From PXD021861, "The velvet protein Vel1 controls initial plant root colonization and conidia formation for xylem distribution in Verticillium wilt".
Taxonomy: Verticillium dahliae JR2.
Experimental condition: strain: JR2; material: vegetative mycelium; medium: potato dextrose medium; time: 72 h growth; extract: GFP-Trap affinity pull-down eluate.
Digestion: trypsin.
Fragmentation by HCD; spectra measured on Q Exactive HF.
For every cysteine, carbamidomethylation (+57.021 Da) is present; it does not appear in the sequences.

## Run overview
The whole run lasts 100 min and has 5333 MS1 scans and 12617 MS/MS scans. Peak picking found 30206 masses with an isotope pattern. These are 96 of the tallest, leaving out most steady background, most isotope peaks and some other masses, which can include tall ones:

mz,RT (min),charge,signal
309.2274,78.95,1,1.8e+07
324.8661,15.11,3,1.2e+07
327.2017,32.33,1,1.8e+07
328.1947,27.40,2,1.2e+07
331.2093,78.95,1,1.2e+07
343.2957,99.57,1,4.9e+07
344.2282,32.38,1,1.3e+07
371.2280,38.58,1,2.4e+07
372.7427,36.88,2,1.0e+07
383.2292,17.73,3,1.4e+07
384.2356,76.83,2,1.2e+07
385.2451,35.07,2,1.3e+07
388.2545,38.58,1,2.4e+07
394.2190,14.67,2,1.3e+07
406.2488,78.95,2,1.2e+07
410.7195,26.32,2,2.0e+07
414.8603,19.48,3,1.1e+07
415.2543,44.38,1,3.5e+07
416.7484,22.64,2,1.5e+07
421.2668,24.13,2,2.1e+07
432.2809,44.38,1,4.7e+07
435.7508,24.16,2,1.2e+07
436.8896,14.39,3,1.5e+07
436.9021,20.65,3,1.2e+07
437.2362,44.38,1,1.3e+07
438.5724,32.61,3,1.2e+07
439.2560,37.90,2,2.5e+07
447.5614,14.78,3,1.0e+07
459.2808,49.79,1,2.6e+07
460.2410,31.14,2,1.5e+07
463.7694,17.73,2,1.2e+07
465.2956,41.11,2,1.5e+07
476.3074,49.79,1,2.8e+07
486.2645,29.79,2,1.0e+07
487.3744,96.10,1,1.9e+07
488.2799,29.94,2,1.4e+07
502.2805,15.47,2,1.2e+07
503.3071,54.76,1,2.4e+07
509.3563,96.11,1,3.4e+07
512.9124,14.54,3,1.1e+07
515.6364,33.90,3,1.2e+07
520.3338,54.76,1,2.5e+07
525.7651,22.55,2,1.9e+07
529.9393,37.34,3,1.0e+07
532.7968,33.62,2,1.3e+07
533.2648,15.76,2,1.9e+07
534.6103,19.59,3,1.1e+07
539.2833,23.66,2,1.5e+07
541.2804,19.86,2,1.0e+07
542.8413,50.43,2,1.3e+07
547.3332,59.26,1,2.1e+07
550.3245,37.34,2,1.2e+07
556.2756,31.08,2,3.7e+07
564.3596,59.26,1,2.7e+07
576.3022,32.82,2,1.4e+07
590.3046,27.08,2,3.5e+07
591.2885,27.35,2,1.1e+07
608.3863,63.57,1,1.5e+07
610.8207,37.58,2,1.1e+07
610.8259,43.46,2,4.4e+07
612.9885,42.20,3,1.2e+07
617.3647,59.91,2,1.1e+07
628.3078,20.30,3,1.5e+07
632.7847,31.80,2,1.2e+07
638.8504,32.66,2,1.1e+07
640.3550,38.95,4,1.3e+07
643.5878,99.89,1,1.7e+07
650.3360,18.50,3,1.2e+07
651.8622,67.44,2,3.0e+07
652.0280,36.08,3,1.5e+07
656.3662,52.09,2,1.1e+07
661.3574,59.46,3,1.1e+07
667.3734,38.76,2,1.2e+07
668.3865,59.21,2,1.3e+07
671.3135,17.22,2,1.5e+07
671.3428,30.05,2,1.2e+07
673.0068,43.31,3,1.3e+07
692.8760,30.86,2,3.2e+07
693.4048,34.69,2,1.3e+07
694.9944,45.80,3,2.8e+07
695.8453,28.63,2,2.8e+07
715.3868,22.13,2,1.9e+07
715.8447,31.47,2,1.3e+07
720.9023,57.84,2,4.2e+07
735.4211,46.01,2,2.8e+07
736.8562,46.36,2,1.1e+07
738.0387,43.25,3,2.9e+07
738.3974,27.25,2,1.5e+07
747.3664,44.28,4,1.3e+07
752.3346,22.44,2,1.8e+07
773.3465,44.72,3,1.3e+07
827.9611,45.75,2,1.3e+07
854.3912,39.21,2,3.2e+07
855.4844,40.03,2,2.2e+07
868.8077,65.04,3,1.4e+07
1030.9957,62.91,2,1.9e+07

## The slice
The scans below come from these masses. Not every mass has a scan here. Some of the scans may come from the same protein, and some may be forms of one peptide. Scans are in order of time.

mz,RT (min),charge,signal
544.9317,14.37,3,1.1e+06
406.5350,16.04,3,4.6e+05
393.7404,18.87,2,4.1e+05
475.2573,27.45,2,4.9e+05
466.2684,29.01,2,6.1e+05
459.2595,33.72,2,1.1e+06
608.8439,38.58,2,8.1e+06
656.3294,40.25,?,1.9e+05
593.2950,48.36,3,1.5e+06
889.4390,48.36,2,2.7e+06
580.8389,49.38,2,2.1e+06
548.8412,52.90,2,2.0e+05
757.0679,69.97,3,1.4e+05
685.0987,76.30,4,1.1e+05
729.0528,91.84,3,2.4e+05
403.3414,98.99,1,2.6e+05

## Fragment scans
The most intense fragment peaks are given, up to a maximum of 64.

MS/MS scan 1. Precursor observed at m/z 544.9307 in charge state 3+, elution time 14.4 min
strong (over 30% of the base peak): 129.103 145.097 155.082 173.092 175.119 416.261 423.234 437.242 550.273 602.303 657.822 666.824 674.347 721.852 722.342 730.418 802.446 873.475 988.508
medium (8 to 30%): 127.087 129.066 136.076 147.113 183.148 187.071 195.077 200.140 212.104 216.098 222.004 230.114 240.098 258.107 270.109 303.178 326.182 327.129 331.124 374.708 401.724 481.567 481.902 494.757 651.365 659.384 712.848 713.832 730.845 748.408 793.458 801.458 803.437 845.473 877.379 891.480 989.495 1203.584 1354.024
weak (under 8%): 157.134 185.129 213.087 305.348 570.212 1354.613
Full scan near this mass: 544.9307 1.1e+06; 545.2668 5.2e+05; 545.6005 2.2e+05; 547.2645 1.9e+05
Assignments:
175.119 y1 +R
303.178 y2 +Q
416.261 y3 +L
674.347 y5 +EE
802.446 y6 +K
401.724 y6++
873.475 y7 +A
437.242 y7++
988.508 y8 +D
494.757 y8++
1203.584 y10 +SQ
602.303 y10++
666.824 y11++ +E
730.845 y12++ +Q
173.092 b2 +AT
550.273 y9-NH3++
657.822 y11-H2O++
721.852 y12-H2O++
722.342 y12-NH3++
155.082 b2-H2O
145.097 a2
187.071 int. DA
200.140 int. AK
212.104 int. TQ-H2O
216.098 int. SQ
230.114 int. TQ
240.098 int. QE-H2O
258.107 int. QE
331.124 int. SQD
Matches:
  ATQESQDAKEELQR | 90%

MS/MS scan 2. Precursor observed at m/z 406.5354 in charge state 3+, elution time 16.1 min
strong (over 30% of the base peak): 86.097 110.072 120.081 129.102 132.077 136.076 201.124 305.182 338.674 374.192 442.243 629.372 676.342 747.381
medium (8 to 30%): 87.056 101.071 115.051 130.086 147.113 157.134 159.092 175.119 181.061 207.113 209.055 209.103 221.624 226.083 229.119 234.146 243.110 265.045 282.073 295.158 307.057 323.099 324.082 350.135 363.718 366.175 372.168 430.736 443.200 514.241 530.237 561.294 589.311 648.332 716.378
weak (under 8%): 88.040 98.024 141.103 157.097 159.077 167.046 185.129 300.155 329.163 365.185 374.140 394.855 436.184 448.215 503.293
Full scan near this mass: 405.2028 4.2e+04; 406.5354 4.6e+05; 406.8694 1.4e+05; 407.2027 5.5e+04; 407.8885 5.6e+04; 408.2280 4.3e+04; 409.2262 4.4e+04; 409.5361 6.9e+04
Assignments:
147.113 y1 +K
234.146 y2 +S
305.182 y3 +A
442.243 y4 +H
221.624 y4++
589.311 y5 +F
295.158 y5++
676.342 y6 +S
338.674 y6++
747.381 y7 +A
374.192 y7++
430.736 y8++ +L
243.110 b2 +NQ
129.102 y1-H2O
130.086 y1-NH3
365.185 y7-H2O++
226.083 b2-NH3
87.056 a1
157.134 int. LA-CO
159.077 int. AS
185.129 int. LA
201.124 int. DL-CO
209.103 int. HA
229.119 int. DL
300.155 int. DLA
372.168 int. SFH
86.097 immonium L/I
88.040 immonium D
101.071 immonium Q
110.072 immonium H
120.081 immonium F
Matches:
  NQDLASFHASK | 99%

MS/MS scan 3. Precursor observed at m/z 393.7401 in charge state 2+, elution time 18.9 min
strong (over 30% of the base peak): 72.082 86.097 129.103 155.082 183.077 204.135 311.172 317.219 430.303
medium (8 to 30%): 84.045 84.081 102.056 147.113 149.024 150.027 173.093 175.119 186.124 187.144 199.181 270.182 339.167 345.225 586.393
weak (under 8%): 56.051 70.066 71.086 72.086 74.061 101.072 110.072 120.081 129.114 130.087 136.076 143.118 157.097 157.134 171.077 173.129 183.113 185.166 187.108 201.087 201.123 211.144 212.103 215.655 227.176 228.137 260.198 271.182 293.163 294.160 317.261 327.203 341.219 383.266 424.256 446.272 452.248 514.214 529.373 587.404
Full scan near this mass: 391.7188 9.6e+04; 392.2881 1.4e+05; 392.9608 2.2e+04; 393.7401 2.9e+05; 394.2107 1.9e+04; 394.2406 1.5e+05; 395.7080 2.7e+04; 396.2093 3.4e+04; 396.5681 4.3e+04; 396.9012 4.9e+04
Assignments:
147.113 y1 +K
204.135 y2 +G
317.219 y3 +I
430.303 y4 +I
215.655 y4++
529.373 y5 +V
586.393 y6 +G
201.087 b2 +EA
129.103 y1-H2O
130.087 y1-NH3
186.124 y2-H2O
187.108 y2-NH3
183.077 b2-H2O
339.167 b4-H2O
452.248 b5-H2O
102.056 a1
173.093 a2
157.097 int. GV
199.181 int. II-CO
227.176 int. II
228.137 int. AGV
270.182 int. GVI
341.219 int. AGVI
383.266 int. GVII
72.082 immonium V
84.045 immonium E-H2O
84.081 immonium K-NH3
86.097 immonium L/I
Matches:
  EAGVIIGK | 99%

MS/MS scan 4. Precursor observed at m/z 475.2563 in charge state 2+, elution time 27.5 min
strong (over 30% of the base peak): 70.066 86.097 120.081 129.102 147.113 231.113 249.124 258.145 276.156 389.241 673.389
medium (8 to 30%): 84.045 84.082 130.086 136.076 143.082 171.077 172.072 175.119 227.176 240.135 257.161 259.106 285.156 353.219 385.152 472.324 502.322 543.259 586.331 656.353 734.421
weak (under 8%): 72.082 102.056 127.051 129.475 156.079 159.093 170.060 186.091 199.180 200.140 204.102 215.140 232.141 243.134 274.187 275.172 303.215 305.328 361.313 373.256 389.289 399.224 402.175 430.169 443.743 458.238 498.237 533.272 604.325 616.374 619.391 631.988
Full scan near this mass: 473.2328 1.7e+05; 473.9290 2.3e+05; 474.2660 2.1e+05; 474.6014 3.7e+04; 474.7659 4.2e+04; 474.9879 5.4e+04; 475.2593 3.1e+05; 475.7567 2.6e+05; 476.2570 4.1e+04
Assignments:
147.113 y1 +K
276.156 y2 +E
389.241 y3 +I
502.322 y4 +I
673.389 y6 +GN
129.102 y1-H2O
130.086 y1-NH3
258.145 y2-H2O
259.106 b2-H2O
430.169 b4-H2O
543.259 b5-H2O
102.056 a1
249.124 a2
172.072 int. GN
199.180 int. II-CO
215.140 int. IE-CO
227.176 int. II
243.134 int. IE
285.156 int. GNI
84.045 immonium E-H2O
84.082 immonium K-NH3
86.097 immonium L/I
120.081 immonium F
Matches:
  EFGNIIEK | 99%

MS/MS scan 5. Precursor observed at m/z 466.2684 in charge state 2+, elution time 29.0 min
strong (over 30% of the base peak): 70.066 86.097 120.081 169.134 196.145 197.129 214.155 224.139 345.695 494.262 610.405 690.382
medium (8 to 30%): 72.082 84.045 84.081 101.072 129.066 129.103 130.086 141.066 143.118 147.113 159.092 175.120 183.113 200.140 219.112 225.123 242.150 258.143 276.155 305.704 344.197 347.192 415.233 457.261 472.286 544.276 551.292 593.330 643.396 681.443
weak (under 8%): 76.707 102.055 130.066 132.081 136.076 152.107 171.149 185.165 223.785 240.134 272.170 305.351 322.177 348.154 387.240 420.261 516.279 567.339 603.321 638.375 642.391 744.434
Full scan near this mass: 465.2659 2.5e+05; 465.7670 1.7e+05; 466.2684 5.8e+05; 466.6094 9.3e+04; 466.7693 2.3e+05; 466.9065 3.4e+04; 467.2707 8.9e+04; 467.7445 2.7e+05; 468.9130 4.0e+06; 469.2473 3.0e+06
Assignments:
147.113 y1 +K
276.155 y2 +E
347.192 y3 +A
494.262 y4 +F
593.330 y5 +V
690.382 y6 +P
345.695 y6++
242.150 b2 +QL
129.103 y1-H2O
130.086 y1-NH3
258.143 y2-H2O
224.139 b2-H2O
225.123 b2-NH3
322.177 b3-NH3
420.261 b4-H2O
101.072 a1
214.155 a2
457.261 p-H2O++
169.134 int. PV-CO
197.129 int. PV
219.112 int. FA
344.197 int. PVF
348.154 int. FAE
415.233 int. PVFA
544.276 int. PVFAE
70.066 immonium P
72.082 immonium V
84.045 immonium E-H2O
84.081 immonium K-NH3
86.097 immonium L/I
102.055 immonium E
120.081 immonium F
Matches:
  QLPVFAEK | 99%

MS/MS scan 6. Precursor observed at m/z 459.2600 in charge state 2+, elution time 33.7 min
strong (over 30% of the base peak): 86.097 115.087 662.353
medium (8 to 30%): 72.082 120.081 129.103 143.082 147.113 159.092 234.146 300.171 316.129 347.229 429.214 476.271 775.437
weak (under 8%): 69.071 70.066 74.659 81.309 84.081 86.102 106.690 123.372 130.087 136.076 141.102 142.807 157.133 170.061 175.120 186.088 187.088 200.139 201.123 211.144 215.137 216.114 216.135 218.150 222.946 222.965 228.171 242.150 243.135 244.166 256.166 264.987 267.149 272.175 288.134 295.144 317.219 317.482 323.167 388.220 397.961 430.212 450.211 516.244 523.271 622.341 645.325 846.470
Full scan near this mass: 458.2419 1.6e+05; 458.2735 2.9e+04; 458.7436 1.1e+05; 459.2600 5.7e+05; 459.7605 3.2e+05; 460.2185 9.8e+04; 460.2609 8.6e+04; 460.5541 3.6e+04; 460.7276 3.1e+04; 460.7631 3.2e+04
Assignments:
147.113 y1 +K
234.146 y2 +S
347.229 y3 +I
476.271 y4 +E
662.353 y5 +W
775.437 y6 +I
388.220 y6++
846.470 y7 +A
143.082 b2 +AA
256.166 b3 +I
129.103 y1-H2O
130.087 y1-NH3
216.135 y2-H2O
645.325 y5-NH3
323.167 y5-NH3++
115.087 a2
228.171 a3
201.123 int. IS
215.137 int. EI-CO
243.135 int. EI
272.175 int. IW-CO
288.134 int. WE-CO
300.171 int. IW
316.129 int. WE
429.214 int. IWE
516.244 int. WEIS
84.081 immonium K-NH3
86.097 immonium L/I
159.092 immonium W
Matches:
  AAIWEISK | 99%

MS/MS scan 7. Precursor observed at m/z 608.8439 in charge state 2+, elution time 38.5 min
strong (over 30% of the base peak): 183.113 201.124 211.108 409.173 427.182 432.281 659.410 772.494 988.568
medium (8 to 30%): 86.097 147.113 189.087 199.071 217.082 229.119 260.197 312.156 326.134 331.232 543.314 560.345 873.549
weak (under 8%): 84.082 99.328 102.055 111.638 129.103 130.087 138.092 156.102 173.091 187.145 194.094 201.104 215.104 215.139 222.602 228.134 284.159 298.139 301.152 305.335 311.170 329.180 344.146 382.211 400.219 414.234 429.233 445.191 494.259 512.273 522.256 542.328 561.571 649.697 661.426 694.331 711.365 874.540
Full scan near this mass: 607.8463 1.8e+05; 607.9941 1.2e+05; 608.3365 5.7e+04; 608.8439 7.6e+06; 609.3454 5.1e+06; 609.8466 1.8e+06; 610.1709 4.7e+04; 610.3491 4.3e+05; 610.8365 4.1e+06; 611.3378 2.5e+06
Assignments:
147.113 y1 +K
260.197 y2 +L
331.232 y3 +A
432.281 y4 +T
560.345 y5 +Q
659.410 y6 +V
772.494 y7 +I
873.549 y8 +T
988.568 y9 +D
229.119 b2 +EV
344.146 b3 +D
445.191 b4 +T
129.103 y1-H2O
130.087 y1-NH3
542.328 y5-H2O
543.314 y5-NH3
211.108 b2-H2O
326.134 b3-H2O
427.182 b4-H2O
102.055 a1
201.124 a2
173.091 int. TA
187.145 int. TI-CO
189.087 int. DT-CO
199.071 int. DT-H2O
215.104 int. VD
215.139 int. TI
217.082 int. DT
228.134 int. VQ
301.152 int. QTA
311.170 int. VQT-H2O
329.180 int. VQT
400.219 int. VQTA
414.234 int. QTAL
429.233 int. VDTI
84.082 immonium K-NH3
86.097 immonium L/I
Matches:
  EVDTIVQTALK | 99%

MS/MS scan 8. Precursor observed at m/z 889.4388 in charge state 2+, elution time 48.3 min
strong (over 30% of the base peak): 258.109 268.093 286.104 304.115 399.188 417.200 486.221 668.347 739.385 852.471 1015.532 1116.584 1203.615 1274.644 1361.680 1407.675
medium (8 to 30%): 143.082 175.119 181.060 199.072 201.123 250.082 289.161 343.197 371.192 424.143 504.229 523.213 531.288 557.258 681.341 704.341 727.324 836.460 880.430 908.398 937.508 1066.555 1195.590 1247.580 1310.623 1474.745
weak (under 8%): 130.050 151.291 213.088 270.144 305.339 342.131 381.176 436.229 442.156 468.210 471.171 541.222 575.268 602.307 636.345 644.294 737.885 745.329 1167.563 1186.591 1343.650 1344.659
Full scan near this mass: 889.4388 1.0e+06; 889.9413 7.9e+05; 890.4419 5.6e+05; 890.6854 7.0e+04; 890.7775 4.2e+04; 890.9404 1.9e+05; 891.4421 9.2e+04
Assignments:
175.119 y1 +R
289.161 y2 +N
531.288 y4 +IE
668.347 y5 +H
739.385 y6 +A
852.471 y7 +L
1015.532 y8 +Y
1116.584 y9 +T
1203.615 y10 +S
602.307 y10++
1274.644 y11 +A
1361.680 y12 +S
681.341 y12++
1474.745 y13 +L
737.885 y13++
130.050 b1 +[Acetyl]-S
304.115 b3 +SS
417.200 b4 +L
504.229 b5 +S
575.268 b6 +A
1247.580 b12
1186.591 y10-NH3
1343.650 y12-H2O
1344.659 y12-NH3
199.072 b2-H2O
286.104 b3-H2O
399.188 b4-H2O
486.221 b5-H2O
557.258 b6-H2O
644.294 b7-H2O
745.329 b8-H2O
908.398 b9-H2O
880.430 p-H2O++
201.123 int. SL
Matches:
  [Acetyl]-SSSLSASTYLAHIENR | 99%

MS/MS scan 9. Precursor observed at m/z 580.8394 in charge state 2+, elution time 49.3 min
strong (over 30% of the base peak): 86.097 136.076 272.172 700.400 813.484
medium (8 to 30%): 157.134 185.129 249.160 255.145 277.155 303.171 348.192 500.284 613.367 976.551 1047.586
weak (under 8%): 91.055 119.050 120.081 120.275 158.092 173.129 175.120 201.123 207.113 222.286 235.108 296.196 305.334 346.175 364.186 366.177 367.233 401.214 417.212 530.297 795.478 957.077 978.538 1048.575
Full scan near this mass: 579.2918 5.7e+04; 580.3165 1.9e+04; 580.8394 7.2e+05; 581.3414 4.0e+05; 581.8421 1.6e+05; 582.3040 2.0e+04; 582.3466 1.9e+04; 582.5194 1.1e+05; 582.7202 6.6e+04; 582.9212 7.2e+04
Assignments:
175.120 y1 +R
272.172 y2 +P
401.214 y3 +E
500.284 y4 +V
613.367 y5 +L
700.400 y6 +S
813.484 y7 +L
976.551 y8 +Y
1047.586 y9 +A
185.129 b2 +LA
348.192 b3 +Y
158.092 y1-NH3
255.145 y2-NH3
795.478 y7-H2O
530.297 b5-H2O
157.134 a2
173.129 int. LS-CO
201.123 int. LS
207.113 int. AY-CO
235.108 int. AY
249.160 int. YL-CO
277.155 int. YL
346.175 int. YLS-H2O
364.186 int. YLS
86.097 immonium L/I
136.076 immonium Y
Matches:
  LAYLSLVEPR | 99%

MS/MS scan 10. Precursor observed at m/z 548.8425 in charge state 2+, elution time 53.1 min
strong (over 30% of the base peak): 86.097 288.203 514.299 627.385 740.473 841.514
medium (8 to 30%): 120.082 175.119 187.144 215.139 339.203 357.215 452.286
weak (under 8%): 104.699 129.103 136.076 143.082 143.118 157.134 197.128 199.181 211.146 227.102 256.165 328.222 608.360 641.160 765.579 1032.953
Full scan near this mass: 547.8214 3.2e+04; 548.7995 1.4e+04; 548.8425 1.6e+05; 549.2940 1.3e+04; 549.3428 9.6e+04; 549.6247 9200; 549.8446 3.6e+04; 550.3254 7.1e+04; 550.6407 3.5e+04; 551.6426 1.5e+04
Assignments:
175.119 y1 +R
288.203 y2 +L
514.299 y4 +PE
627.385 y5 +L
740.473 y6 +L
841.514 y7 +T
143.082 b2 +AA
256.165 b3 +I
357.215 b4 +T
339.203 b4-H2O
452.286 b5-H2O
187.144 int. IT-CO
197.128 int. IT-H2O
211.146 int. LP
215.139 int. IT
227.102 int. PE
328.222 int. ITL
86.097 immonium L/I
Matches:
  AAITLLPELR | 99%

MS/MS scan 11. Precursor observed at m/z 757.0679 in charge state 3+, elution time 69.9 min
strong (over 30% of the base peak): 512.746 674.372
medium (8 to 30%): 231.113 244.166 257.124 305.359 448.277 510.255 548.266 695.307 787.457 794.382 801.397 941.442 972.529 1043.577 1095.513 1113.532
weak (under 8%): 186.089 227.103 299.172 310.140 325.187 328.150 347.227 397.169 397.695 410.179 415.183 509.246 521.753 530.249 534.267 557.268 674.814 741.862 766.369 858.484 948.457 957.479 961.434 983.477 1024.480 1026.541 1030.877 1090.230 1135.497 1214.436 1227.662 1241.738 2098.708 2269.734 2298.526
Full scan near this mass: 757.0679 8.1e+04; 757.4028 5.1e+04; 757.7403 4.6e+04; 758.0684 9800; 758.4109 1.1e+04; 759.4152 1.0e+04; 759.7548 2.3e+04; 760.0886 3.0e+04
Assignments:
347.227 y3 +SLK
448.277 y4 +T
674.372 y6 +PE
787.457 y7 +I
858.484 y8 +A
972.529 y9 +N
1043.577 y10 +A
410.179 b4
509.246 b5 +V
695.307 b7 +AD
794.382 b8 +V
397.695 b8++
941.442 b9 +F
521.753 b10++ +T
1113.532 b11 +A
557.268 b11++
741.862 b15++
1026.541 y10-NH3
1024.480 b10-H2O
512.746 b10-H2O++
1095.513 b11-H2O
548.266 b11-H2O++
186.089 int. AN
227.103 int. PE
257.124 int. ANA
299.172 int. IAN
310.140 int. PET-H2O
328.150 int. PET
415.183 int. PETS
Matches:
  TGHNVADVFTAIANAIPETSLK | 99%

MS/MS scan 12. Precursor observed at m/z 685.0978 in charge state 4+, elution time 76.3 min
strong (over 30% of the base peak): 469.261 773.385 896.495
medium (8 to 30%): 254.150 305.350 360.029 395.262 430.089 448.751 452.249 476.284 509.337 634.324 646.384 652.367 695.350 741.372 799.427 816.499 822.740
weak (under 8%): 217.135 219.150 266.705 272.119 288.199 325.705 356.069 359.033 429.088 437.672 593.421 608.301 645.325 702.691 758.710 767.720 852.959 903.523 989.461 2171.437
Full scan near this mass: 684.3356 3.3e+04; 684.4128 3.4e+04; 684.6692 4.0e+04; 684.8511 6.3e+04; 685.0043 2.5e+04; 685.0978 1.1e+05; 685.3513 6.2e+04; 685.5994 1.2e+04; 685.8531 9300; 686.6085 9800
Assignments: none made
Matches: unassigned

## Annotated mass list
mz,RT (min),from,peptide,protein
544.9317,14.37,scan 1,ATQESQDAKEELQR,Uncharacterized protein (A0A444RX01)
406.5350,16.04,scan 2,NQDLASFHASK,Uncharacterized protein (A0A444RX01)
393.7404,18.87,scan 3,EAGVIIGK,K Homology domain-containing protein (A0A2J8E6H0)
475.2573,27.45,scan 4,EFGNIIEK,Methionine aminopeptidase (A0A2J8E7B5)
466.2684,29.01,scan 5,QLPVFAEK,NmrA-like domain-containing protein (A0AA45ALQ7)
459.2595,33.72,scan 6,AAIWEISK,K Homology domain-containing protein (A0A2J8E6H0)
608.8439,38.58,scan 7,EVDTIVQTALK,Nitroreductase domain-containing protein (A0A2J8DG38)
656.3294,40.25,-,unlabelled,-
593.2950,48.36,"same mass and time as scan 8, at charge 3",[Acetyl]-SSSLSASTYLAHIENR,Nitroreductase domain-containing protein (A0A2J8DG38)
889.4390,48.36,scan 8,[Acetyl]-SSSLSASTYLAHIENR,Nitroreductase domain-containing protein (A0A2J8DG38)
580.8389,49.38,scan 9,LAYLSLVEPR,NADH:flavin oxidoreductase/NADH oxidase N-terminal domain-containing protein (A0AA44WGU6)
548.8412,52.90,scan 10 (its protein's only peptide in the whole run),AAITLLPELR,Uncharacterized protein (A0AA45ALQ2) (rests on one peptide)
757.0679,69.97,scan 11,TGHNVADVFTAIANAIPETSLK,Vacuolar protein sorting-associated protein (A0AA44WP14)
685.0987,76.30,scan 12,unlabelled,-
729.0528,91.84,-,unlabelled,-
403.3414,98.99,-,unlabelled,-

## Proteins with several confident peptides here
- Scans 1 and 2: 2 peptides of Uncharacterized protein (VDGE_00235, A0A444RX01). These scans cover residues 93-103 and 160-173 of its 317 residues.
- Scans 3 and 6: 2 peptides of K Homology domain-containing protein (BJF96_g4430, A0A2J8E6H0). These scans cover residues 57-64 and 192-199 of its 376 residues.
- Scans 7 and 8: 2 peptides of Nitroreductase domain-containing protein (BJF96_g9253, A0A2J8DG38). These scans cover residues 2-17 and 33-43 of its 204 residues.